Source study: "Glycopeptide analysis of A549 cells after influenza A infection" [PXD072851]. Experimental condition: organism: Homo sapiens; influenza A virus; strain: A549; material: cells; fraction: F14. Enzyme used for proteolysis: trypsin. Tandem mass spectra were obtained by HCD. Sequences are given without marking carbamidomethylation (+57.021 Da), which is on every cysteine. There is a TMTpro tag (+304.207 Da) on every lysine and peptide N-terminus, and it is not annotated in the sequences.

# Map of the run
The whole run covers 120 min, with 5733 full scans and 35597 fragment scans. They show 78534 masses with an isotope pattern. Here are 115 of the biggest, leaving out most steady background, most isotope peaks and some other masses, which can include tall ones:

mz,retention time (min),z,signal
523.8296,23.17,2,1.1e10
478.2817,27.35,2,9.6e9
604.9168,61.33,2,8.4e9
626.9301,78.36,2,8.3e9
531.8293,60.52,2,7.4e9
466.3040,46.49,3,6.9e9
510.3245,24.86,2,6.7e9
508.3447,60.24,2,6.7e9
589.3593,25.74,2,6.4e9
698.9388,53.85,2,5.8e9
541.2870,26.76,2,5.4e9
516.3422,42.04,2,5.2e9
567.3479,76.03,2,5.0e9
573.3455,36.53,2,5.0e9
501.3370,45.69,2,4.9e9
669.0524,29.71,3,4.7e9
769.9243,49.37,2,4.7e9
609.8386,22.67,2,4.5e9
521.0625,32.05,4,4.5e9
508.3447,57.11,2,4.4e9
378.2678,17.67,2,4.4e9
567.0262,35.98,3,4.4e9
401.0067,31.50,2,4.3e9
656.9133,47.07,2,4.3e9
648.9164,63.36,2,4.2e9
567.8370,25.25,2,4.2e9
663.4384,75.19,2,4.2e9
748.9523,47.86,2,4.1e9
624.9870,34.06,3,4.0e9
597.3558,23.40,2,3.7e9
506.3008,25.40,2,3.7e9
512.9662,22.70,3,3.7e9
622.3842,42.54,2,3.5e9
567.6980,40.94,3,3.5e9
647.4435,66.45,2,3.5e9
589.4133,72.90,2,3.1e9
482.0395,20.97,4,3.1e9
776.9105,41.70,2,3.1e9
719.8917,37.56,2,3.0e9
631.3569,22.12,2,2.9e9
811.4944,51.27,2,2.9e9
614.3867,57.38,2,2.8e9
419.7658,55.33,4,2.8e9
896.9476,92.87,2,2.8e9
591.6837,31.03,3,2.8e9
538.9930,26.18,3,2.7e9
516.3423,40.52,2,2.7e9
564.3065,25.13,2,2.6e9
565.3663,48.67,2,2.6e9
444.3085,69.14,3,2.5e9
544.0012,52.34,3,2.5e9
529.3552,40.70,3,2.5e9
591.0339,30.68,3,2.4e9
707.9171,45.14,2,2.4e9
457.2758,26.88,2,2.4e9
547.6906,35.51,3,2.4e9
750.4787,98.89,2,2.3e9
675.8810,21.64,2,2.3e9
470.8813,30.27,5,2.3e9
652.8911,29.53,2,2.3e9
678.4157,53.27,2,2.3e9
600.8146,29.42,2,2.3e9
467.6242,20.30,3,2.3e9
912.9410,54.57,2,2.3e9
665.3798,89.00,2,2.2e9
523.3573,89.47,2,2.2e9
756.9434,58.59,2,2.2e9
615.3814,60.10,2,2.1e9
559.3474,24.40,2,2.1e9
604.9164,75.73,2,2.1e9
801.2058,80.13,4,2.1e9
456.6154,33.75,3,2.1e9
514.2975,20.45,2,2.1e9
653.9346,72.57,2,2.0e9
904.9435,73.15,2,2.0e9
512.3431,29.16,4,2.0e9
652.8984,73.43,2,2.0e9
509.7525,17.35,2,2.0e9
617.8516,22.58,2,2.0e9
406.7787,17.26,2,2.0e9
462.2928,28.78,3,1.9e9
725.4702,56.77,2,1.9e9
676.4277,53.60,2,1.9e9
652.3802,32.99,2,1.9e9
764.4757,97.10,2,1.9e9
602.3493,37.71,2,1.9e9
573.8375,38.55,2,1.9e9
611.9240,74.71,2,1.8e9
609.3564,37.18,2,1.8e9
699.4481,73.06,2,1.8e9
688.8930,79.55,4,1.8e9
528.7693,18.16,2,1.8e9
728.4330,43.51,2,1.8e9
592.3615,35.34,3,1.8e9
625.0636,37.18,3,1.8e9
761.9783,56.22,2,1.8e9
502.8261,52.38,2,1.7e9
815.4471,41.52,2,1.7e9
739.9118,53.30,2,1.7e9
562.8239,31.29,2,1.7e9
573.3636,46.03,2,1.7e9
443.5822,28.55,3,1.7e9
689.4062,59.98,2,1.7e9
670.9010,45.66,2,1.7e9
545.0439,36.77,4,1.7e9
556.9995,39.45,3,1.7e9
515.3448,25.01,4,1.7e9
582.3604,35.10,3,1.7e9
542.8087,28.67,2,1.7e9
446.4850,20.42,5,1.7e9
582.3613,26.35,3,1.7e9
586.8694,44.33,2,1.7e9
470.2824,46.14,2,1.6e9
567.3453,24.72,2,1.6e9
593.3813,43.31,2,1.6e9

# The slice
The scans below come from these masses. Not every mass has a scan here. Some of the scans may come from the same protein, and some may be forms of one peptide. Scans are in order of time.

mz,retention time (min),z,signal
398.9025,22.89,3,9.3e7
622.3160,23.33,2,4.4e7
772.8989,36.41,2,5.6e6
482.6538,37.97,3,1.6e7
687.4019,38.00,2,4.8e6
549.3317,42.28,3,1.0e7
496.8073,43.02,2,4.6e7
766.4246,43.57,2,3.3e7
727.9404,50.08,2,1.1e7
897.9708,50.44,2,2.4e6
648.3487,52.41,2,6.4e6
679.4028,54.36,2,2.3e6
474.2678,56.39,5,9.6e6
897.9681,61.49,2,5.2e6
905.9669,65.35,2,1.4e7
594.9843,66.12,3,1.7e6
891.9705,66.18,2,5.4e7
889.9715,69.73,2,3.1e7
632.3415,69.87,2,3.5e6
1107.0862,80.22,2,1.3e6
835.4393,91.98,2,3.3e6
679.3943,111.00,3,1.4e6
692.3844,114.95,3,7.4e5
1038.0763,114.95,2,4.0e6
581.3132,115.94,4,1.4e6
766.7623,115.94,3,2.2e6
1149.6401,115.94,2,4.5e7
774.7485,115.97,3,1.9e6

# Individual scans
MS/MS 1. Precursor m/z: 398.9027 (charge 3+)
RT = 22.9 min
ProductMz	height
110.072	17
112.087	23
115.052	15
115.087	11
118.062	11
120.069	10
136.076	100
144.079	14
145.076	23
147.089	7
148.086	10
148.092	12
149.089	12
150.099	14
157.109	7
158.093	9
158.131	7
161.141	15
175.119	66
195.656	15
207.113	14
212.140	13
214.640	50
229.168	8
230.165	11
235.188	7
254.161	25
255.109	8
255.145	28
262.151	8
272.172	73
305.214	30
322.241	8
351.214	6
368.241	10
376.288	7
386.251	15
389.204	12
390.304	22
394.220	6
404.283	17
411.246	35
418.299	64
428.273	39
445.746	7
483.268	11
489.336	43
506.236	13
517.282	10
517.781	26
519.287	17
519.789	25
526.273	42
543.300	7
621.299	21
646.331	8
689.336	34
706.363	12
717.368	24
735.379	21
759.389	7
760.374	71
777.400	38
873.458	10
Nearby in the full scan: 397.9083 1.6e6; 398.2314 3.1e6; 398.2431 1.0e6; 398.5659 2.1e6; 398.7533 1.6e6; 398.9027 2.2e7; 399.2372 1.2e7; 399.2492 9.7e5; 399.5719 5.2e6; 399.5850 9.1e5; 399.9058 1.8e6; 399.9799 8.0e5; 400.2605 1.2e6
Proposed sequence: IAYDRPR 0.99
Protein: SURP and G-patch domain-containing protein 2 (SUGP2, Q8IX01)
Ions assigned: imm R-NH3 112.09 | imm Y 136.08 | y(1)-H2O 157.11 | y(1)-NH3 158.09 | y(1) 175.12 | y(3)^2 214.64 | y(2)-H2O 254.16 | y(2)-NH3 255.15 | y(2) 272.17 | whole tag 305.21 | y(6)^2 389.20 | a(1) 390.30 | y(3)-NH3 411.25 | b(1) 418.30 | y(3) 428.27 | b(2) 489.34 | int. AYDR 506.24 | y(4)-NH3 526.27 | y(4) 543.30 | y(5)-NH3 689.34 | y(5) 706.36 | y(6)-H2O 759.39 | y(6)-NH3 760.37 | y(6) 777.40

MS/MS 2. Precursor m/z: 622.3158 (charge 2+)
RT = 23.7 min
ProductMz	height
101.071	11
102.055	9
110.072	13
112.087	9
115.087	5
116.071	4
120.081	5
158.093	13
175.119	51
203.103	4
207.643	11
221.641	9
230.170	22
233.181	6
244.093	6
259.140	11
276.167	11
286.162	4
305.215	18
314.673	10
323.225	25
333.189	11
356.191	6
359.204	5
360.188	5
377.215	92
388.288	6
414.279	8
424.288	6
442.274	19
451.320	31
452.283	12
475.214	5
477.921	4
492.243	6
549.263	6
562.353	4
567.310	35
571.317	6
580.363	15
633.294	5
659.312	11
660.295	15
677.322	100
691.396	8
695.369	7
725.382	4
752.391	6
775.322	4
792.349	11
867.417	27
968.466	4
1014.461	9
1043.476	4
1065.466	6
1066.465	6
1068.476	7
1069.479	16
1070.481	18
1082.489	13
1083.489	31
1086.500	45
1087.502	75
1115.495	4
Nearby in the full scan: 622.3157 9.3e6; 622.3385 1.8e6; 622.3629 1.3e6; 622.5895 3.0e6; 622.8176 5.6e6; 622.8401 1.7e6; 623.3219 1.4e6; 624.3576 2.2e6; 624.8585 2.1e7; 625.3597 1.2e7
Proposed sequence: FDQGDTTR 0.99
Protein: Junctional adhesion molecule A (F11R, Q9Y624)
Ions assigned: imm Q 101.07 | imm R-NH3 112.09 | imm F 120.08 | y(1)-NH3 158.09 | y(1) 175.12 | int. TT 203.10 | int. DQ 244.09 | y(2)-NH3 259.14 | y(2) 276.17 | whole tag 305.22 | y(3)-H2O 359.20 | y(3)-NH3 360.19 | y(3) 377.22 | a(1) 424.29 | b(1) 452.28 | y(4)-NH3 475.21 | y(4) 492.24 | y(5) 549.26 | b(2) 567.31 | y(6)-H2O 659.31 | y(6)-NH3 660.30 | y(6) 677.32 | b(3) 695.37 | b(4) 752.39 | y(7)-NH3 775.32 | y(7) 792.35 | b(5) 867.42 | b(6) 968.47

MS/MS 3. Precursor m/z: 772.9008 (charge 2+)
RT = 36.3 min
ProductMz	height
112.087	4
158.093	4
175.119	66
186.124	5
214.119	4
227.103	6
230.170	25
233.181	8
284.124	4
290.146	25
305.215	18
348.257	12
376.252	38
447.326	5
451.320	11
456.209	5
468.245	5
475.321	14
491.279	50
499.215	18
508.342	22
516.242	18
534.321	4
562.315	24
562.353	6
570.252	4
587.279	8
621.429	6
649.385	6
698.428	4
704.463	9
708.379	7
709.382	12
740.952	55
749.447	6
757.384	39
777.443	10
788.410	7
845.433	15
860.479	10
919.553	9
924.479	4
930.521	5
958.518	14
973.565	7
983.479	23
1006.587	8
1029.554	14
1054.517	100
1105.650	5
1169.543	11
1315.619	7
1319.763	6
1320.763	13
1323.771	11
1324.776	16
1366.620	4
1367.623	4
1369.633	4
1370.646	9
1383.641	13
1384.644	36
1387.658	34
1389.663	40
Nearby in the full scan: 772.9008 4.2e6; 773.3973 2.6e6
Proposed sequence: ADAPEGLAPEDR 0.99
Protein: Msx2-interacting protein (SPEN, Q96T58)
Ions assigned: imm R-NH3 112.09 | y(1)-NH3 158.09 | y(1) 175.12 | int. PE 227.10 | int. DAP 284.12 | y(2) 290.15 | whole tag 305.22 | a(1) 348.26 | b(1) 376.25 | int. PEGLA 468.25 | b(2) 491.28 | y(4)-NH3 499.22 | y(4) 516.24 | a(3) 534.32 | b(3) 562.32 | y(5)-NH3 570.25 | y(5) 587.28 | y(7) 757.38 | b(5) 788.41 | b(6) 845.43 | a(7) 930.52 | b(7) 958.52 | y(9) 983.48 | b(8) 1029.55 | y(10) 1054.52 | y(11) 1169.54

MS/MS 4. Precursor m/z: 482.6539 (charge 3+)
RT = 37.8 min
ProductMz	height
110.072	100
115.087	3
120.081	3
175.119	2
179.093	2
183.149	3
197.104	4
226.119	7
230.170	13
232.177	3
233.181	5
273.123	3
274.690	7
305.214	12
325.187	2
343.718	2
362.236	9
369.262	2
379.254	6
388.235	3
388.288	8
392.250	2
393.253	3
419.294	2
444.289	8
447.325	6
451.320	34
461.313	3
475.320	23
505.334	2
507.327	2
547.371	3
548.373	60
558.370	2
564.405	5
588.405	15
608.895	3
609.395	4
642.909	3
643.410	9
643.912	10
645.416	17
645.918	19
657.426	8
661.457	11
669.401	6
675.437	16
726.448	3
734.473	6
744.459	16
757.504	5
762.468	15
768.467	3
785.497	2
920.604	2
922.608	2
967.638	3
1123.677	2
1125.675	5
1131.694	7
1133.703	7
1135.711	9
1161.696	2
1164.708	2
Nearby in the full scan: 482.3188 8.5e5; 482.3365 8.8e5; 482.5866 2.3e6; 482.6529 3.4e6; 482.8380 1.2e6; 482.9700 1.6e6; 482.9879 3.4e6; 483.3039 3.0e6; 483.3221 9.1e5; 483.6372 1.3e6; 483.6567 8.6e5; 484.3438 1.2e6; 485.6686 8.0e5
Proposed sequence: RPQVPIK 0.90
Protein: Mitogen-activated protein kinase kinase kinase 20 (MAP3K20, Q9NYL2)
Ions assigned: whole tag 305.21 | b(3)^2 343.72 | b(4)^2 393.25 | y(1) 451.32 | b(1) 461.31 | b(2) 558.37 | y(2) 564.41 | y(3) 661.46 | b(3)-NH3 669.40 | a(4) 757.50 | b(4)-NH3 768.47 | b(4) 785.50

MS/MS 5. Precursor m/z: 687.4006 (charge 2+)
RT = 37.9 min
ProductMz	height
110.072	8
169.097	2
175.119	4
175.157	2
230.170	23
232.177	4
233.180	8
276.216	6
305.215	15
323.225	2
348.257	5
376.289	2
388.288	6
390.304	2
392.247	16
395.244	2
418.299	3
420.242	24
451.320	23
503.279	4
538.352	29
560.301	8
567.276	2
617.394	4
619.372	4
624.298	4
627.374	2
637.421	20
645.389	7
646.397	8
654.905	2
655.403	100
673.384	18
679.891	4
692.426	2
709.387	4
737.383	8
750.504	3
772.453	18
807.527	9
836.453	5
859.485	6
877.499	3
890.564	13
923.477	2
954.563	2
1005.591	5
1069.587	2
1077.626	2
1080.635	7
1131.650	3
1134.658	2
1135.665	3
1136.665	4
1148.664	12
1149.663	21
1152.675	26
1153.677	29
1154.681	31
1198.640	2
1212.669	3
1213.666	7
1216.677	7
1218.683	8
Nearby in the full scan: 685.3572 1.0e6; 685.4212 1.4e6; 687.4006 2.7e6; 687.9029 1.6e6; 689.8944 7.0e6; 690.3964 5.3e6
Proposed sequence: DM(ox)GIVSK 0.99
Protein: Mitogen-activated protein kinase kinase kinase 20 (MAP3K20, Q9NYL2)
Ions assigned: whole tag 305.22 | a(1) 392.25 | b(1) 420.24 | y(1) 451.32 | b(2)-CH4SO 503.28 | y(2) 538.35 | b(3)-CH4SO 560.30 | b(2) 567.28 | b(3) 624.30 | y(3) 637.42 | p-CH4SO^2 655.40 | b(4)-CH4SO 673.38 | a(4) 709.39 | b(4) 737.38 | y(4) 750.50 | b(5)-CH4SO 772.45 | y(5) 807.53 | b(5) 836.45 | b(6)-CH4SO 859.49 | y(6)-CH4SO 890.56 | b(6) 923.48 | y(6) 954.56

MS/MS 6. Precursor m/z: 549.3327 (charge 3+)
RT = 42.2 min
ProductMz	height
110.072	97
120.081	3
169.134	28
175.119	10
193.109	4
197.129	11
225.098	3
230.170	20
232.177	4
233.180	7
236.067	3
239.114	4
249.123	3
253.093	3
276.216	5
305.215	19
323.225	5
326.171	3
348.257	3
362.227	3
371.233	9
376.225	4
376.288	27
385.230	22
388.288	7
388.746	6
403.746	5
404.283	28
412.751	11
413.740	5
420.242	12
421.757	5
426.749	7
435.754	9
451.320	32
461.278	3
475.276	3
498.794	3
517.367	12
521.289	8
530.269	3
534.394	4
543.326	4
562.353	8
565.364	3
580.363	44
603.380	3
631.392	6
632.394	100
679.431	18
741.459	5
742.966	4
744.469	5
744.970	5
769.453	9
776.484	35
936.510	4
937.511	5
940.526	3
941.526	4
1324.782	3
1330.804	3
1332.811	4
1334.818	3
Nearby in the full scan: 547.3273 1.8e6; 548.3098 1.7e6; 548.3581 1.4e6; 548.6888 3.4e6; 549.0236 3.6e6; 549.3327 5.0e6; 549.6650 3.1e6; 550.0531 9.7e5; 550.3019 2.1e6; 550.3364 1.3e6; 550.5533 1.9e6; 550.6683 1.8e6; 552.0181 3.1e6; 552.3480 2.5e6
Proposed sequence: VIDHTPVEK 0.99
Protein: Msx2-interacting protein (SPEN, Q96T58)
Ions assigned: imm H 110.07 | int. PV-CO 169.13 | int. PV 197.13 | int. DH-CO 225.10 | int. HT 239.11 | int. DH 253.09 | whole tag 305.22 | int. PVE 326.17 | b(4)-H2O^2 376.23 | a(1) 376.29 | b(4)^2 385.23 | y(4)^2 388.75 | b(1) 404.28 | b(5)-H2O^2 426.75 | b(5)^2 435.75 | y(1) 451.32 | b(6)-H2O^2 475.28 | y(6)-H2O^2 498.79 | b(2) 517.37 | p-H2O^3 543.33 | y(2)-H2O 562.35 | y(2) 580.36 | b(3) 632.39 | y(3) 679.43 | a(4) 741.46 | b(4) 769.45 | y(4) 776.48

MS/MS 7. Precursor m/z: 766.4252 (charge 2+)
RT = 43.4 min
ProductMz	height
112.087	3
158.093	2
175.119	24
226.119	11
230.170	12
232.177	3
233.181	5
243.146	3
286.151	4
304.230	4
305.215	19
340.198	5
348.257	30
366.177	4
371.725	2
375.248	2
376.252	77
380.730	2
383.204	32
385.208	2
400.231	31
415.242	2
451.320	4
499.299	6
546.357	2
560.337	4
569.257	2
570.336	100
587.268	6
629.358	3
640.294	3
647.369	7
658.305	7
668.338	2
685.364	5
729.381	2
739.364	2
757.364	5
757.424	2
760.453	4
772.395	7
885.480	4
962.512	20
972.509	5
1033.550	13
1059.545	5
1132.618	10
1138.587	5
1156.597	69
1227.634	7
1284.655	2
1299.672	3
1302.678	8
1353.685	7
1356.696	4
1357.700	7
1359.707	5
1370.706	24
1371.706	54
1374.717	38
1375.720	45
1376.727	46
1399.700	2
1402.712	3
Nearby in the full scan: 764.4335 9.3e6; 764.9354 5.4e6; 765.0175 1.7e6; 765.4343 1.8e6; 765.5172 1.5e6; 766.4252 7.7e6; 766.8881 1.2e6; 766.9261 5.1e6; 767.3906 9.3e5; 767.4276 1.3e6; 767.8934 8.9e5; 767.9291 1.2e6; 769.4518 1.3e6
Proposed sequence: APSSLSDAVPQR 0.99
Protein: SURP and G-patch domain-containing protein 2 (SUGP2, Q8IX01)
Ions assigned: imm R-NH3 112.09 | y(1)-NH3 158.09 | y(1) 175.12 | int. PQ 226.12 | y(2)-NH3 286.15 | whole tag 305.22 | a(1) 348.26 | b(1) 376.25 | y(3)-NH3 383.20 | int. PSSL 385.21 | y(3) 400.23 | y(4) 499.30 | b(3) 560.34 | y(5) 570.34 | int. PSSLSD 587.27 | b(4)-H2O 629.36 | b(4) 647.37 | y(6)-NH3 668.34 | y(6) 685.36 | p-H2O^2 757.42 | b(5) 760.45 | y(7) 772.40 | y(8) 885.48 | b(7) 962.51 | y(9) 972.51 | b(8) 1033.55 | y(10) 1059.55 | b(9) 1132.62 | y(11)-H2O 1138.59 | y(11) 1156.60

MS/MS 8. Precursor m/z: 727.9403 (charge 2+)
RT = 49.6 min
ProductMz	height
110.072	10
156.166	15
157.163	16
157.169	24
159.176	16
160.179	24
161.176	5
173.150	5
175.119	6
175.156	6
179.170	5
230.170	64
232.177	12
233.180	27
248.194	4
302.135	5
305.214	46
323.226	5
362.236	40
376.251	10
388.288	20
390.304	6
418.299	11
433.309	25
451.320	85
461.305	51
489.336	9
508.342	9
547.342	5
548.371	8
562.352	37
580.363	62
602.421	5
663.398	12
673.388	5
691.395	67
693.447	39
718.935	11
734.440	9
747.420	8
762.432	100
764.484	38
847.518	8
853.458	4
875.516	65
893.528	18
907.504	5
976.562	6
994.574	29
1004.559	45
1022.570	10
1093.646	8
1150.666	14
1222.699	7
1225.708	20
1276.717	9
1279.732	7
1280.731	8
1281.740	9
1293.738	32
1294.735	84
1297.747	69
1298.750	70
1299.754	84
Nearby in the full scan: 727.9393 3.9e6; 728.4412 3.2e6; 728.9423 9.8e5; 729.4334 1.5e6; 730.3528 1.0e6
Proposed sequence: GVTEAIEK 0.99
Protein: CLIP-associating protein 1 (CLASP1, Q7Z460)
Ions assigned: int. TEA 302.14 | whole tag 305.21 | b(1) 362.24 | a(2) 433.31 | y(1) 451.32 | b(2) 461.31 | b(3) 562.35 | y(2) 580.36 | a(4) 663.40 | b(4)-H2O 673.39 | b(4) 691.40 | y(3) 693.45 | p-H2O^2 718.94 | a(5) 734.44 | b(5) 762.43 | y(4) 764.48 | a(6) 847.52 | b(6) 875.52 | y(5) 893.53 | y(6)-H2O 976.56 | y(6) 994.57 | b(7) 1004.56 | y(7) 1093.65

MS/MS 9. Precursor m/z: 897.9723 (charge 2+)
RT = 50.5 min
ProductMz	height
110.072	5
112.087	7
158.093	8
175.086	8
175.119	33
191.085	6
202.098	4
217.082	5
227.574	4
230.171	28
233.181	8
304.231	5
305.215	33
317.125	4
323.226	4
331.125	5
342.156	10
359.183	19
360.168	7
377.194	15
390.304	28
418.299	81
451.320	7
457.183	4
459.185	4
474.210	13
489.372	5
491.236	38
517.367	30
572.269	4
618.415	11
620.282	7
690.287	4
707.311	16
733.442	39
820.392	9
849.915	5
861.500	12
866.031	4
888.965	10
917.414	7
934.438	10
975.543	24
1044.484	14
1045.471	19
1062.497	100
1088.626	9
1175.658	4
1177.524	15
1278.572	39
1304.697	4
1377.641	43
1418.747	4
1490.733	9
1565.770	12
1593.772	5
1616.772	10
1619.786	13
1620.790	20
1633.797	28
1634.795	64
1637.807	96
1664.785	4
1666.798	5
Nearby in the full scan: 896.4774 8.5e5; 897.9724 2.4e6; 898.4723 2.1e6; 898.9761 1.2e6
Proposed sequence: LVTDQNISENW(ox)R 0.90
Protein: Low molecular weight phosphotyrosine protein phosphatase (ACP1, P24666)
Ions assigned: imm R-NH3 112.09 | y(1)-NH3 158.09 | y(1) 175.12 | int. TD 217.08 | whole tag 305.22 | int. NW(ox) 317.13 | int. SEN 331.13 | y(2)-H2O 359.18 | y(2)-NH3 360.17 | y(2) 377.19 | a(1) 390.30 | b(1) 418.30 | int. TDQN 459.19 | y(3)-NH3 474.21 | a(2) 489.37 | y(3) 491.24 | b(2) 517.37 | b(3) 618.42 | y(4) 620.28 | y(5)-NH3 690.29 | y(5) 707.31 | b(4) 733.44 | y(6) 820.39 | b(5) 861.50 | p-H2O^2 888.97 | y(7)-NH3 917.41 | y(7) 934.44 | b(6) 975.54 | y(8)-H2O 1044.48 | y(8)-NH3 1045.47 | y(8) 1062.50 | b(7) 1088.63 | b(8) 1175.66 | y(9) 1177.52 | y(10) 1278.57 | b(9) 1304.70 | y(11) 1377.64 | b(10) 1418.75

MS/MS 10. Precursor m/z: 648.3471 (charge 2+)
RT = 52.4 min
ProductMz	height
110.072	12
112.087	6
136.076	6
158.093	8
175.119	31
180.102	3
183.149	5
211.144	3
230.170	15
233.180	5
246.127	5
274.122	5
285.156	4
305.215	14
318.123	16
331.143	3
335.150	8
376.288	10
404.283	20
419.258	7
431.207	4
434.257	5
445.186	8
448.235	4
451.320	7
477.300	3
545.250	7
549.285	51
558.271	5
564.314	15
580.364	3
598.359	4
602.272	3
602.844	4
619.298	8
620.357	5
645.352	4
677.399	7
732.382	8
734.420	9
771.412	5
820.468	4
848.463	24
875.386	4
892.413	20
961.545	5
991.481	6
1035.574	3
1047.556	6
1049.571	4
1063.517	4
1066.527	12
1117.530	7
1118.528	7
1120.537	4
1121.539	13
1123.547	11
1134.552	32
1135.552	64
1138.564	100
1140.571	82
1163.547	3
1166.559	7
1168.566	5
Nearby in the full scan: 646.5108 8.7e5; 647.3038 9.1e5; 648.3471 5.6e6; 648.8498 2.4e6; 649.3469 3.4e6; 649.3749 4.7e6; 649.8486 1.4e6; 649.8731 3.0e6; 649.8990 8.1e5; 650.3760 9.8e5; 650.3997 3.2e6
Proposed sequence: VCLGNICR 0.99
Protein: Low molecular weight phosphotyrosine protein phosphatase (ACP1, P24666)
Ions assigned: imm R-NH3 112.09 | y(1)-NH3 158.09 | y(1) 175.12 | int. LGN 285.16 | whole tag 305.22 | y(2)-NH3 318.12 | int. CLG 331.14 | y(2) 335.15 | a(1) 376.29 | b(1) 404.28 | y(3)-NH3 431.21 | int. CLGN 445.19 | y(3) 448.24 | y(4)-NH3 545.25 | b(2) 564.31 | y(5)-NH3 602.27 | y(5) 619.30 | b(3) 677.40 | y(6) 732.38 | b(4) 734.42 | a(5) 820.47 | b(5) 848.46 | y(7)-NH3 875.39 | y(7) 892.41 | b(6) 961.55

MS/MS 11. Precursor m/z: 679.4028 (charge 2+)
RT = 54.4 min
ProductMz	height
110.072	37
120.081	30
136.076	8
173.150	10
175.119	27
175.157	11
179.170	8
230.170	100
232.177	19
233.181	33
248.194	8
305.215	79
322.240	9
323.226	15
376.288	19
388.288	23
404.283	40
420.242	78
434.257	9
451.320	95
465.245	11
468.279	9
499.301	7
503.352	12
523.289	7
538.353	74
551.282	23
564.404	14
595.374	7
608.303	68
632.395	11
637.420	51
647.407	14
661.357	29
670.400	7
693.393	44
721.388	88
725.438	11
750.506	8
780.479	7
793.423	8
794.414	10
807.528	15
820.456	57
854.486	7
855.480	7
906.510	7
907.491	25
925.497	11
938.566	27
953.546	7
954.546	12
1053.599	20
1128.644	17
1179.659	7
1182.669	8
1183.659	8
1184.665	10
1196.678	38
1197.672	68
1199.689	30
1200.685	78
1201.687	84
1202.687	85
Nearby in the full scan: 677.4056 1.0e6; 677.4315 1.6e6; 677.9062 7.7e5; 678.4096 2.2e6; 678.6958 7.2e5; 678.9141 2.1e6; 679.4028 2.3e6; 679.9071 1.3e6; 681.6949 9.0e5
Compared with scan 5, the neutral mass is about 16.00 Da lighter. Recurring here: that scan's b(1), y(1), y(2), y(3), y(4) and y(5). Moved by the same mass: that scan's b(2) to 551.28, b(3) to 608.30, b(4) to 721.39, b(5) to 820.46, b(6) to 907.49.
Proposed sequence: DMGIVSK 0.99
Protein: Mitogen-activated protein kinase kinase kinase 20 (MAP3K20, Q9NYL2)
Ions assigned: whole tag 305.22 | b(1) 420.24 | y(1) 451.32 | a(2) 523.29 | y(2) 538.35 | b(2) 551.28 | b(3) 608.30 | y(3) 637.42 | p-H2O^2 670.40 | a(4) 693.39 | b(4) 721.39 | y(4) 750.51 | y(5) 807.53 | b(5) 820.46 | b(6) 907.49 | y(6) 938.57

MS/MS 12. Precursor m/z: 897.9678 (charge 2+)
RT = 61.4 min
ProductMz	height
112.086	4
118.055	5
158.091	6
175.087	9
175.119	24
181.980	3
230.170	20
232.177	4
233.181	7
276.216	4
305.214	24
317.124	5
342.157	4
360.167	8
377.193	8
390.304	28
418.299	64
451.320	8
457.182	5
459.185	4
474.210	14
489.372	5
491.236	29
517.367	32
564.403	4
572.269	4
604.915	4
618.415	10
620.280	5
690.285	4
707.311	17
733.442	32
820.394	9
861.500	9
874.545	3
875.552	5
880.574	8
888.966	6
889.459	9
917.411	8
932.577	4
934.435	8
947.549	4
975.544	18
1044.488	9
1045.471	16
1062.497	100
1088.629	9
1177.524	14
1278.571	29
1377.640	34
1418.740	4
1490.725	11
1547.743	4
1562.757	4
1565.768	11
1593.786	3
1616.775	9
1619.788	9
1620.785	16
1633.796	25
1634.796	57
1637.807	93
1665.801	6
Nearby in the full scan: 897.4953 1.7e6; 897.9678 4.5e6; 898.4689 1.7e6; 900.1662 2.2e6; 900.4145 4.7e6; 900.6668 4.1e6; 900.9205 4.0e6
The same precursor as scan 9, but 11 min later. Recurring here: that scan's y(4), y(5), y(6), y(7), y(8), y(9), y(10) and y(11).
Proposed sequence: LVTDQNISENW(ox)R 0.90
Protein: Low molecular weight phosphotyrosine protein phosphatase (ACP1, P24666)
Ions assigned: imm R-NH3 112.09 | y(1)-NH3 158.09 | y(1) 175.12 | whole tag 305.21 | int. NW(ox) 317.12 | y(2)-NH3 360.17 | y(2) 377.19 | a(1) 390.30 | b(1) 418.30 | int. TDQN 459.19 | y(3)-NH3 474.21 | a(2) 489.37 | y(3) 491.24 | b(2) 517.37 | b(3) 618.42 | y(4) 620.28 | y(5)-NH3 690.29 | y(5) 707.31 | b(4) 733.44 | y(6) 820.39 | b(5) 861.50 | p-H2O^2 888.97 | p-NH3^2 889.46 | y(7)-NH3 917.41 | y(7) 934.44 | a(6) 947.55 | b(6) 975.54 | y(8)-H2O 1044.49 | y(8)-NH3 1045.47 | y(8) 1062.50 | b(7) 1088.63 | y(9) 1177.52 | y(10) 1278.57 | y(11) 1377.64 | b(10) 1418.74

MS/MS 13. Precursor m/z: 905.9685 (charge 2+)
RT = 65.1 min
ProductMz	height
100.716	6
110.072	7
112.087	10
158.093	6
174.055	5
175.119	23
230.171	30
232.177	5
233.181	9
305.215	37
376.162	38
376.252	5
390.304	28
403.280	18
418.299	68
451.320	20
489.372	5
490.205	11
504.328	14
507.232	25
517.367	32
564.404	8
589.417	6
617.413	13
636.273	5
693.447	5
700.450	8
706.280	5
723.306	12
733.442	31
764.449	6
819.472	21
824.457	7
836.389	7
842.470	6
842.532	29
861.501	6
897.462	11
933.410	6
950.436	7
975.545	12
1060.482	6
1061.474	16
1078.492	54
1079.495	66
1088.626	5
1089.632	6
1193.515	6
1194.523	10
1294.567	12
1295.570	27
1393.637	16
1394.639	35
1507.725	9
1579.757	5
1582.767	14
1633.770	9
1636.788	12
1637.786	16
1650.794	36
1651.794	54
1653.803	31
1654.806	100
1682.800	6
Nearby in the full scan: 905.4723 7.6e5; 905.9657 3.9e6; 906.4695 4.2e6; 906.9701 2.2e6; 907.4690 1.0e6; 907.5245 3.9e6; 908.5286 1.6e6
Against scan 9, the neutral mass is about 15.99 Da heavier. Recurring here: that scan's b(1), b(2), b(4), b(5), b(6), b(7) and y(1). Moved by the same mass: scan 9's y(3) to 507.23, y(4) to 636.27, y(5) to 723.31, y(6) to 836.39, y(7) to 950.44.
Proposed sequence: LVTDQNISENW(diox)R 0.90
Protein: Low molecular weight phosphotyrosine protein phosphatase (ACP1, P24666)
Ions assigned: imm R-NH3 112.09 | y(1)-NH3 158.09 | y(1) 175.12 | whole tag 305.22 | y(2)-NH3 376.16 | a(1) 390.30 | b(1) 418.30 | a(2) 489.37 | y(3)-NH3 490.21 | y(3) 507.23 | b(2) 517.37 | y(4) 636.27 | y(5)-NH3 706.28 | y(5) 723.31 | b(4) 733.44 | y(6) 836.39 | b(5) 861.50 | p-NH3^2 897.46 | y(7)-NH3 933.41 | y(7) 950.44 | b(6) 975.55 | y(8)-H2O 1060.48 | y(8)-NH3 1061.47 | y(8) 1078.49 | y(8) M+1 1079.50 | b(7) 1088.63 | b(7) M+1 1089.63 | y(9) 1193.52 | y(10) 1294.57 | y(11) 1393.64

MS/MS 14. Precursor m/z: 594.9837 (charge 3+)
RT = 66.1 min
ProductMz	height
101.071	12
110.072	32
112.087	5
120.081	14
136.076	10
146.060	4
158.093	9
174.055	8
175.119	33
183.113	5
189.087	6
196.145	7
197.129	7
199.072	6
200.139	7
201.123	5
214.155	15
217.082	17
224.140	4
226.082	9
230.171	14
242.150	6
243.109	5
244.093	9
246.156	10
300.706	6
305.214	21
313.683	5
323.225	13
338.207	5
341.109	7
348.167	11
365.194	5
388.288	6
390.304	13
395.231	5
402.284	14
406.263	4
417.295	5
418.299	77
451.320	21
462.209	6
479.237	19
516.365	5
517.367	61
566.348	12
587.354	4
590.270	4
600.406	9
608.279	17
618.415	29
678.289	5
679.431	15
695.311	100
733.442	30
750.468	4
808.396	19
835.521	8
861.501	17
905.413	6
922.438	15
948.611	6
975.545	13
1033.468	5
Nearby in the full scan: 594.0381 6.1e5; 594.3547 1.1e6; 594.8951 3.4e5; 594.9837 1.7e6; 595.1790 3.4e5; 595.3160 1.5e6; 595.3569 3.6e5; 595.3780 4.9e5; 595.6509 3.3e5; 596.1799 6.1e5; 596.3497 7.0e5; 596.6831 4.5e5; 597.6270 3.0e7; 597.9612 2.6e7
Against scan 12, the neutral mass is about 11.99 Da lighter. Recurring here: scan 12's b(1), b(2), b(3), b(4), b(5), b(6) and y(1). Moved by the same mass: that scan's y(2) to 365.19, y(3) to 479.24, y(4) to 608.28, y(5) to 695.31, y(6) to 808.40.
Proposed sequence: LVTDQNISENW(kyn)R 0.90
Protein: Low molecular weight phosphotyrosine protein phosphatase (ACP1, P24666)
Ions assigned: imm Q 101.07 | imm R-NH3 112.09 | y(1)-NH3 158.09 | y(1) 175.12 | int. VT-H2O 183.11 | int. TD-CO 189.09 | int. TD-H2O 199.07 | int. VT 201.12 | int. TD 217.08 | int. QN 243.11 | int. DQ 244.09 | whole tag 305.21 | y(2)-NH3 348.17 | y(2) 365.19 | a(1) 390.30 | b(1) 418.30 | y(3)-NH3 462.21 | y(3) 479.24 | b(2) 517.37 | y(4)-H2O 590.27 | b(3)-H2O 600.41 | y(4) 608.28 | b(3) 618.42 | y(5)-NH3 678.29 | y(5) 695.31 | b(4) 733.44 | y(6) 808.40 | b(5) 861.50 | y(7)-NH3 905.41 | y(7) 922.44 | b(6) 975.55 | y(8)-NH3 1033.47

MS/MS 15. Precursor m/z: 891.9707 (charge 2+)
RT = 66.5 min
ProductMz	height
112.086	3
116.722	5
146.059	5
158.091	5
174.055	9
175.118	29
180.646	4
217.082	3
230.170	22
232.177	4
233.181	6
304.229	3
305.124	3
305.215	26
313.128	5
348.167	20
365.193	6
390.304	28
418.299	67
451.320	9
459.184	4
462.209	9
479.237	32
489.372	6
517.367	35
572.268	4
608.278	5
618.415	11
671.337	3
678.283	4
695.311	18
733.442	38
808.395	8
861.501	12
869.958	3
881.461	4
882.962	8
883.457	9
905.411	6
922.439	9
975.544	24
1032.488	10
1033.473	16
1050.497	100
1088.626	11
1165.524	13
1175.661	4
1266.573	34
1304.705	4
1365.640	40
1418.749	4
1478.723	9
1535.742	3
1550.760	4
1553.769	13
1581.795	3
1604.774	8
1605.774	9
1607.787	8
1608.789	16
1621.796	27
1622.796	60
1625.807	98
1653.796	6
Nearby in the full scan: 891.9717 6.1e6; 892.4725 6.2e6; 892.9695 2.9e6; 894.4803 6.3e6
The same neutral mass as scan 14, at another charge and at about the same time. The peaks in common include that scan's b(6), y(1), y(2), y(3), y(4), y(5), y(6) and y(7).
Proposed sequence: LVTDQNISENW(kyn)R 0.90
Protein: Low molecular weight phosphotyrosine protein phosphatase (ACP1, P24666)
Ions assigned: imm R-NH3 112.09 | y(1)-NH3 158.09 | y(1) 175.12 | int. TD 217.08 | int. NW(kyn) 305.12 | whole tag 305.22 | y(2)-NH3 348.17 | y(2) 365.19 | a(1) 390.30 | b(1) 418.30 | int. TDQN 459.18 | y(3)-NH3 462.21 | y(3) 479.24 | a(2) 489.37 | b(2) 517.37 | y(4) 608.28 | b(3) 618.42 | y(5)-NH3 678.28 | y(5) 695.31 | b(4) 733.44 | y(6) 808.40 | b(5) 861.50 | p-H2O^2 882.96 | p-NH3^2 883.46 | y(7)-NH3 905.41 | y(7) 922.44 | b(6) 975.54 | y(8)-H2O 1032.49 | y(8)-NH3 1033.47 | y(8) 1050.50 | b(7) 1088.63 | y(9) 1165.52 | b(8) 1175.66 | y(10) 1266.57 | b(9) 1304.71 | y(11) 1365.64 | b(10) 1418.75

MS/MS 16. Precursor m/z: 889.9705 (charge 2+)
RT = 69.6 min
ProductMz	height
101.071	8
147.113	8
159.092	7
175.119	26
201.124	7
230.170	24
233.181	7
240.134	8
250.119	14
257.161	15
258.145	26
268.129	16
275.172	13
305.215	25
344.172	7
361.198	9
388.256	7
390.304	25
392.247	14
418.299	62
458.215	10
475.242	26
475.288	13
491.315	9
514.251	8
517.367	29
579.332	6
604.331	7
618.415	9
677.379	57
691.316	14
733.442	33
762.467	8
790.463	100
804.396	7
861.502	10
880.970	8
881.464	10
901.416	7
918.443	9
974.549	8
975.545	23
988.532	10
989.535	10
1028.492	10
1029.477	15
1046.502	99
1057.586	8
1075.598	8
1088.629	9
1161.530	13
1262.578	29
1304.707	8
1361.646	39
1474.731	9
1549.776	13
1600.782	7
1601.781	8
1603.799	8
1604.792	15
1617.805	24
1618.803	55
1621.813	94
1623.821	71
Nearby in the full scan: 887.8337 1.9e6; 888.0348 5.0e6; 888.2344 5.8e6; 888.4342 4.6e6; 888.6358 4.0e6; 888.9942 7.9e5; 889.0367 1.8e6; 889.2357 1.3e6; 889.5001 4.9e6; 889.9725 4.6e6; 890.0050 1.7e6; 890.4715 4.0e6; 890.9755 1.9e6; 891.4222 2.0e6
Compared with scan 15, the neutral mass is about 4.00 Da lighter. Recurring here: that scan's b(2), b(3), b(4), b(5), b(6), b(7), b(9) and y(1). Shifted by that mass: scan 15's y(2) to 361.20, y(3) to 475.24, y(5) to 691.32, y(6) to 804.40, y(7) to 918.44.
Proposed sequence: LVTDQNISENWR 0.99
Protein: Low molecular weight phosphotyrosine protein phosphatase (ACP1, P24666)
Ions assigned: imm Q 101.07 | imm W 159.09 | y(1) 175.12 | int. VT 201.12 | whole tag 305.22 | y(2)-NH3 344.17 | y(2) 361.20 | a(1) 390.30 | b(1) 418.30 | y(3)-NH3 458.22 | y(3) 475.24 | b(2) 517.37 | b(3) 618.42 | y(5) 691.32 | b(4) 733.44 | y(6) 804.40 | b(5) 861.50 | p-H2O^2 880.97 | p-NH3^2 881.46 | y(7)-NH3 901.42 | y(7) 918.44 | b(6) 975.55 | y(8)-H2O 1028.49 | y(8)-NH3 1029.48 | y(8) 1046.50 | b(7) 1088.63 | y(9) 1161.53 | y(10) 1262.58 | b(9) 1304.71 | y(11) 1361.65

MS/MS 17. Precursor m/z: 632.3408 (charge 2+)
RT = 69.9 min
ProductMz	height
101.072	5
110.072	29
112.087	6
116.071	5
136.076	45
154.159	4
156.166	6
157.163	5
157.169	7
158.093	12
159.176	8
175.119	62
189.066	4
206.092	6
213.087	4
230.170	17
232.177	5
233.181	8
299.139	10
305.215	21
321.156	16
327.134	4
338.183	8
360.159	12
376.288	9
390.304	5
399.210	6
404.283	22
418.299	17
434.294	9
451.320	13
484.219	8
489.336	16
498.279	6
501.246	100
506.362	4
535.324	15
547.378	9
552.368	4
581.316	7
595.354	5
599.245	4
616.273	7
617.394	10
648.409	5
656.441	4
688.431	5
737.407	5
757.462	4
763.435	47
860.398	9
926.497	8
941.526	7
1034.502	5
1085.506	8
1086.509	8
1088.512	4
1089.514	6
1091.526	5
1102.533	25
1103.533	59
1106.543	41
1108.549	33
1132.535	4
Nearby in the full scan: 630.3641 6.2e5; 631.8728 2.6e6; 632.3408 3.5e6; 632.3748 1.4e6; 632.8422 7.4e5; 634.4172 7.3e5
Proposed sequence: VMLDYYR 0.99
Protein: Protein bicaudal D homolog 2 (BICD2, Q8TD16) (or a close relative)
Ions assigned: imm R-NH3 112.09 | imm Y 136.08 | y(1)-NH3 158.09 | y(1) 175.12 | int. YY-CO 299.14 | whole tag 305.22 | y(2)-NH3 321.16 | int. YY 327.13 | y(2) 338.18 | int. MLD 360.16 | a(1) 376.29 | b(1) 404.28 | y(3)-NH3 484.22 | y(3) 501.25 | b(2) 535.32 | y(4)-NH3 599.25 | y(4) 616.27 | b(3) 648.41 | b(4) 763.44 | y(6) 860.40 | b(5) 926.50

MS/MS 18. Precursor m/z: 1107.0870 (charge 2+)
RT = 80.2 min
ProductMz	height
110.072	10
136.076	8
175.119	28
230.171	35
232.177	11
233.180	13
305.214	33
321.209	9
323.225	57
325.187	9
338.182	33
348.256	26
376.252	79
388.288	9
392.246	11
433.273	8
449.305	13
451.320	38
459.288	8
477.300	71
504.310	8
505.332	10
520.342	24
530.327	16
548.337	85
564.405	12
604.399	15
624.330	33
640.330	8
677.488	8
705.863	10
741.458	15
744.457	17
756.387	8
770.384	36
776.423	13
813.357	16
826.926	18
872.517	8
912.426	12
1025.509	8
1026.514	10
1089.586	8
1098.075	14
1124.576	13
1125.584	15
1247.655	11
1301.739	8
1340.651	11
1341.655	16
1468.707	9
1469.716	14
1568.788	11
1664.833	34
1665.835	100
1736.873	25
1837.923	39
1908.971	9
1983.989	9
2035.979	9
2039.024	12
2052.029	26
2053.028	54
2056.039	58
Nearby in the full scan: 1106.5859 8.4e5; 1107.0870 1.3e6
Proposed sequence: ATAPVQSEVLVMQSEYR selected as M+1 0.98
Protein: Msx2-interacting protein (SPEN, Q96T58)
Ions assigned: imm Y 136.08 | y(1) 175.12 | whole tag 305.21 | int. PVQ 325.19 | y(2) 338.18 | a(1) 348.26 | b(1) 376.25 | a(2) 449.31 | b(2)-H2O 459.29 | b(2) 477.30 | a(3) 520.34 | b(3)-H2O 530.33 | b(3) 548.34 | int. PVQSEV 640.33 | b(5) 744.46 | y(6) 813.36 | b(6) 872.52 | y(7) 912.43 | y(8) 1025.51 | y(8) M+1 1026.51 | p-NH3^2 1098.08 | y(9) 1124.58 | y(9) M+1 1125.58 | y(11) 1340.65 | y(11) M+1 1341.66 | y(12) 1468.71 | y(12) M+1 1469.72 | y(14) 1664.83 | y(14) M+1 1665.84

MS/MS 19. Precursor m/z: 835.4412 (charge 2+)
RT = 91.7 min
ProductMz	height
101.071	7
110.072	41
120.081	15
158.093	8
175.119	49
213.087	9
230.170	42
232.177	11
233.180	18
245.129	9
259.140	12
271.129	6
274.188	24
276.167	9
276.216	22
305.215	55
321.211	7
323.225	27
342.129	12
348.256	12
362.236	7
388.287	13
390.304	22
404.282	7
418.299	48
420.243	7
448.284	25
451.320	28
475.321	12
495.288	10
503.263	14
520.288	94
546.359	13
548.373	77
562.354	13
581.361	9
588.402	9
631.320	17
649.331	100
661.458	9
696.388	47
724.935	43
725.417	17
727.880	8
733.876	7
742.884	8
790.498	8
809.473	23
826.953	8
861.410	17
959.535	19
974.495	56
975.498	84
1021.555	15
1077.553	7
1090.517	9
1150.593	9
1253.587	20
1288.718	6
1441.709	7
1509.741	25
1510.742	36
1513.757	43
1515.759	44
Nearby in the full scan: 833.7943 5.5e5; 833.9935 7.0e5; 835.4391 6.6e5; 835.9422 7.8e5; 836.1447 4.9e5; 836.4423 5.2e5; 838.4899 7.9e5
Proposed sequence: LYDLPDEPFTR 0.99
Protein: Ankyrin repeat domain-containing protein 27 (ANKRD27, Q96NW4)
Ions assigned: imm F 120.08 | y(1)-NH3 158.09 | y(1) 175.12 | y(2)-NH3 259.14 | y(2) 276.17 | whole tag 305.22 | int. PDE 342.13 | a(1) 390.30 | b(1) 418.30 | y(4)-NH3 503.26 | y(4) 520.29 | b(2) 581.36 | y(5)-H2O 631.32 | y(5) 649.33 | b(3) 696.39 | b(4) 809.47 | y(7) 861.41 | y(8) 974.50 | b(6) 1021.56 | b(7) 1150.59

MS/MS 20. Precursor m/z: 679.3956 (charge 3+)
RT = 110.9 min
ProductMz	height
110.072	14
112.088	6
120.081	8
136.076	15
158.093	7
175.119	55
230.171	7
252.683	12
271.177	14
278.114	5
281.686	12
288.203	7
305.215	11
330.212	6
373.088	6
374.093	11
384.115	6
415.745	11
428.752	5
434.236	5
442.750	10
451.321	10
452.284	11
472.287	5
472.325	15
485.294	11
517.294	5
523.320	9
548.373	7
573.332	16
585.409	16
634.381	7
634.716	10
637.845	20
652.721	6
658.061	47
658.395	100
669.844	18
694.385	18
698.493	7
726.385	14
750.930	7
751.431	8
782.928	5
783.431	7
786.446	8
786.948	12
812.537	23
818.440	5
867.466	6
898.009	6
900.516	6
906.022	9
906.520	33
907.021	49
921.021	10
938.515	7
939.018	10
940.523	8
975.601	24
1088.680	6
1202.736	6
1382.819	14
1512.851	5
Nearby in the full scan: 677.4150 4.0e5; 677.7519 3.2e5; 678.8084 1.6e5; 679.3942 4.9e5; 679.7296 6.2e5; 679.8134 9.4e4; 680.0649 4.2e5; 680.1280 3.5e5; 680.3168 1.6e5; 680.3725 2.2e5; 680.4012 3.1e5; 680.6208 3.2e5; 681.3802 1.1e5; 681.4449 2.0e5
Proposed sequence: REPM(ox)NIYNLIAIIR 0.99
Protein: Protein bicaudal D homolog 2 (BICD2, Q8TD16)
Ions assigned: imm R-NH3 112.09 | imm Y 136.08 | y(1)-NH3 158.09 | y(1) 175.12 | y(2)-NH3 271.18 | y(2) 288.20 | whole tag 305.22 | y(4) 472.33 | b(2)-NH3 573.33 | y(5) 585.41 | p-CH4SO^3 658.06 | p-CH4SO^3 M+1 658.40 | b(8)^2 669.84 | y(6) 698.49 | b(9)^2 726.39 | b(10)^2 782.93 | b(10)^2 M+1 783.43 | y(7) 812.54 | b(11)^2 818.44 | y(8) 975.60 | y(9) 1088.68 | y(10) 1202.74 | y(12)-CH4SO 1382.82

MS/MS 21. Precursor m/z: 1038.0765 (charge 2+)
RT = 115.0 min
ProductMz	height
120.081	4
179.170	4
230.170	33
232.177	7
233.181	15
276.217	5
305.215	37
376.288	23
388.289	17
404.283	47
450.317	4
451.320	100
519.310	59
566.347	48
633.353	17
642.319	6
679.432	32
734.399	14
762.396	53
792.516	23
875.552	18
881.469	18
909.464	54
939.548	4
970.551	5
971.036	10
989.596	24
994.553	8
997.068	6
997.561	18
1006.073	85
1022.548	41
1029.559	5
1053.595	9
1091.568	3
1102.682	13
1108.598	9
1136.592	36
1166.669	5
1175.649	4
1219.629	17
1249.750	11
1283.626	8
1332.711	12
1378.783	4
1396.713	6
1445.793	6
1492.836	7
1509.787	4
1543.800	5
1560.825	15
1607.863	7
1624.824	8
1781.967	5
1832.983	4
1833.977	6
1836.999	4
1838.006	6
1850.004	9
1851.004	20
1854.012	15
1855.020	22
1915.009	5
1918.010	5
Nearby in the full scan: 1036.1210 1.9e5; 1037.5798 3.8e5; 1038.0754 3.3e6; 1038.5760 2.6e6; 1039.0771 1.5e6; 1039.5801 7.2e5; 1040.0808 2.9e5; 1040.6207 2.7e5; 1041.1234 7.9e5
Proposed sequence: VDNEFLNM(ox)LLDK 0.99
Protein: SURP and G-patch domain-containing protein 2 (SUGP2, Q8IX01)
Ions assigned: imm F 120.08 | whole tag 305.22 | a(1) 376.29 | b(1) 404.28 | y(1) 451.32 | b(2) 519.31 | y(2) 566.35 | b(3) 633.35 | y(3) 679.43 | a(4) 734.40 | b(4) 762.40 | y(4) 792.52 | y(5)-CH4SO 875.55 | a(5) 881.47 | b(5) 909.46 | y(5) 939.55 | y(6)-CH4SO 989.60 | a(6) 994.55 | p-CH4SO^2 1006.07 | b(6) 1022.55 | p-NH3^2 1029.56 | y(6) 1053.60 | y(7)-CH4SO 1102.68 | a(7) 1108.60 | b(7) 1136.59 | y(7) 1166.67 | b(8)-CH4SO 1219.63 | y(8)-CH4SO 1249.75 | b(8) 1283.63 | b(9)-CH4SO 1332.71 | y(9)-CH4SO 1378.78 | b(9) 1396.71 | b(10)-CH4SO 1445.79 | y(10)-CH4SO 1492.84 | b(10) 1509.79 | b(11)-CH4SO 1560.83 | y(11)-CH4SO 1607.86 | b(11) 1624.82

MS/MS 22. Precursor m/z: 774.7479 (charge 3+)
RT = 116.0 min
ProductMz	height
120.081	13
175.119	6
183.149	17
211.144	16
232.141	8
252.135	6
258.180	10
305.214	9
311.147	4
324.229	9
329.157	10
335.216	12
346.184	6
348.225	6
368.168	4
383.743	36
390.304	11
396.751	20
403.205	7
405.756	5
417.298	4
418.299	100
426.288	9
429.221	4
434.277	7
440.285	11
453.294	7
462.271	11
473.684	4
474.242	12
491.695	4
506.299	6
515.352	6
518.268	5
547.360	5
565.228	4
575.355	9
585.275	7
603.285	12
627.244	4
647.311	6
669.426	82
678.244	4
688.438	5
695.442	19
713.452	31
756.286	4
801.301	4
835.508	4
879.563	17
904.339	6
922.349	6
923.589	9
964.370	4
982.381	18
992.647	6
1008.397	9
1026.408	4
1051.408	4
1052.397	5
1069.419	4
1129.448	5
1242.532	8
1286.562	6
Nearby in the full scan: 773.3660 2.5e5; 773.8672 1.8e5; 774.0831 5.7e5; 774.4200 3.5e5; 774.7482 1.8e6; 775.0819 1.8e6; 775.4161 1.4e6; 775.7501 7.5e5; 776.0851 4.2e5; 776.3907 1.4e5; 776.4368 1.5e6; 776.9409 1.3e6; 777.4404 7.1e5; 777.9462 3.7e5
Proposed sequence: LPPTPLLLFPEEEATNGR + an aluminium ion in place of three protons (+23.958 Da) (site open) 0.90
Protein: Lipid droplet-regulating VLDL assembly factor AUP1 (AUP1, Q9Y679)
Ions assigned: imm F 120.08 | y(1) 175.12 | y(2) 232.14 | whole tag 305.21 | int. PLL 324.23 | y(3)-NH3 329.16 | y(3) 346.18 | a(1) 390.30 | b(1) 418.30 | y(4)-H2O 429.22 | int. PPTPL 506.30 | b(2) 515.35 | y(5) 518.27 | y(6) 647.31 | b(4)-H2O 695.44 | b(4) 713.45 | b(6) 923.59 | y(9)-H2O 1008.40 | y(9) 1026.41 | y(11) 1286.56

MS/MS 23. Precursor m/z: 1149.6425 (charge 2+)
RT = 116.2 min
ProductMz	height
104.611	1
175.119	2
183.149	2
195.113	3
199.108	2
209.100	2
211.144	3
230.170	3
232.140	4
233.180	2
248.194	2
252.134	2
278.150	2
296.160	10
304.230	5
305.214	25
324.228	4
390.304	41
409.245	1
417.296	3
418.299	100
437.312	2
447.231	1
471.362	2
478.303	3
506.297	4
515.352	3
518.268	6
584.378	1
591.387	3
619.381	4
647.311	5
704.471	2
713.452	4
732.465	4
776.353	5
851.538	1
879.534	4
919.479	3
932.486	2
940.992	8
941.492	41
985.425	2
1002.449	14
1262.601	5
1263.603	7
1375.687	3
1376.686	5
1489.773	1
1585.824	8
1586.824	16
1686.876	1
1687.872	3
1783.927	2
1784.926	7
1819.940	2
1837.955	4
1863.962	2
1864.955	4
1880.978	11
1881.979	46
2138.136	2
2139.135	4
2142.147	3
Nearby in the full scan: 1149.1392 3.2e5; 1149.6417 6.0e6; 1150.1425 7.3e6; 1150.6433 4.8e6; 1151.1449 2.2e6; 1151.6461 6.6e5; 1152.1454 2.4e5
Compared with scan 22, the neutral mass is about 23.95 Da lighter. Recurring here: scan 22's b(1), b(2), b(4), y(1), y(2), y(5) and y(6). Moved by the same mass: scan 22's y(9) to 1002.45, y(11) to 1262.60.
Proposed sequence: LPPTPLLLFPEEEATNGR 0.99
Protein: Lipid droplet-regulating VLDL assembly factor AUP1 (AUP1, Q9Y679)
Ions assigned: y(1) 175.12 | int. PL-CO 183.15 | int. PP 195.11 | int. PT 199.11 | int. PL 211.14 | y(2) 232.14 | int. PPT-H2O 278.15 | int. PPT 296.16 | whole tag 305.21 | int. PLL 324.23 | a(1) 390.30 | int. PTPL 409.25 | b(1) 418.30 | int. PLLL 437.31 | y(4) 447.23 | int. PPTPL 506.30 | b(2) 515.35 | y(5) 518.27 | int. PLLLF 584.38 | int. PPTPLL 619.38 | y(6) 647.31 | b(4) 713.45 | y(7) 776.35 | y(17)-NH3^2 932.49 | y(17)^2 940.99 | y(9)-NH3 985.43 | y(9) 1002.45 | y(11) 1262.60 | y(11) M+1 1263.60 | y(12) 1375.69 | y(14) 1585.82 | y(15) 1686.88 | y(16) 1783.93 | y(17)-NH3 1863.96 | y(17)-NH3 M+1 1864.96 | y(17) 1880.98

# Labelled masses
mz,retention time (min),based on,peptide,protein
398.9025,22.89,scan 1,IAYDRPR,SUGP2
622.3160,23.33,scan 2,FDQGDTTR,F11R
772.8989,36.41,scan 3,ADAPEGLAPEDR,SPEN
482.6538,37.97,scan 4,RPQVPIK,MAP3K20
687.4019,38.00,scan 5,DM(ox)GIVSK,MAP3K20
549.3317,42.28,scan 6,VIDHTPVEK,SPEN
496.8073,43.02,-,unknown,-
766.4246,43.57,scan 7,APSSLSDAVPQR,SUGP2
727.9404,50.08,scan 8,GVTEAIEK,CLASP1
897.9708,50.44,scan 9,LVTDQNISENW(ox)R,ACP1
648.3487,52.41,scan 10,VCLGNICR,ACP1
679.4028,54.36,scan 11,DMGIVSK,MAP3K20
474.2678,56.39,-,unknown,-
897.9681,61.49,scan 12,LVTDQNISENW(ox)R,ACP1
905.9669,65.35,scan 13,LVTDQNISENW(diox)R,ACP1
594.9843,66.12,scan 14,LVTDQNISENW(kyn)R,ACP1
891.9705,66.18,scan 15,LVTDQNISENW(kyn)R,ACP1
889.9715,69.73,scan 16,LVTDQNISENWR,ACP1
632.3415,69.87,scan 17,VMLDYYR,BICD2 (or a close relative)
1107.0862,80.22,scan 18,ATAPVQSEVLVMQSEYR selected as M+1,SPEN
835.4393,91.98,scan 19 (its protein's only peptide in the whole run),LYDLPDEPFTR,ANKRD27 (rests on one peptide)
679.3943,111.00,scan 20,REPM(ox)NIYNLIAIIR,BICD2
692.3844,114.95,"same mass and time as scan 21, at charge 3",VDNEFLNM(ox)LLDK,SUGP2
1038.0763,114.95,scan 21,VDNEFLNM(ox)LLDK,SUGP2
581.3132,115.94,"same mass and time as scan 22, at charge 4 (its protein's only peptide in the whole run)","LPPTPLLLFPEEEATNGR, carrying an aluminium ion in place of three protons (+23.958 Da) at an undetermined site",AUP1 (rests on one peptide)
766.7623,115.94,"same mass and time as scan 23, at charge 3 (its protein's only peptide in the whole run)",LPPTPLLLFPEEEATNGR,AUP1 (rests on one peptide)
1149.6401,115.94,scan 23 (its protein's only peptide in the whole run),LPPTPLLLFPEEEATNGR,AUP1 (rests on one peptide)
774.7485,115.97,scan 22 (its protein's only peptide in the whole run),LPPTPLLLFPEEEATNGR + an aluminium ion in place of three protons (+23.958 Da) (site open),AUP1 (rests on one peptide)

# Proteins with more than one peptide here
- Scans 1, 7 and 21: 3 peptides of SURP and G-patch domain-containing protein 2 (SUGP2, Q8IX01). These scans cover residues 398-409, 570-581 and 983-989 of its 1082 residues.
- Scans 3, 6 and 18: 3 peptides of Msx2-interacting protein (SPEN, Q96T58). These scans cover residues 890-898, 2192-2203 and 3169-3185 of its 3664 residues.
- Scans 4, 5 and 11: 2 peptides of Mitogen-activated protein kinase kinase kinase 20 (MAP3K20, Q9NYL2). These scans cover residues 388-394 and 617-623 of its 800 residues.
- Scans 9, 10, 12, 13, 14, 15 and 16: 2 peptides of Low molecular weight phosphotyrosine protein phosphatase (ACP1, P24666). These scans cover residues 12-19 and 30-41 of its 158 residues.
- Scans 17 and 20: 2 peptides of Protein bicaudal D homolog 2 (BICD2, Q8TD16). These scans cover residues 552-558 and 622-635 of its 824 residues. 1 of the peptides could also come from a close relative.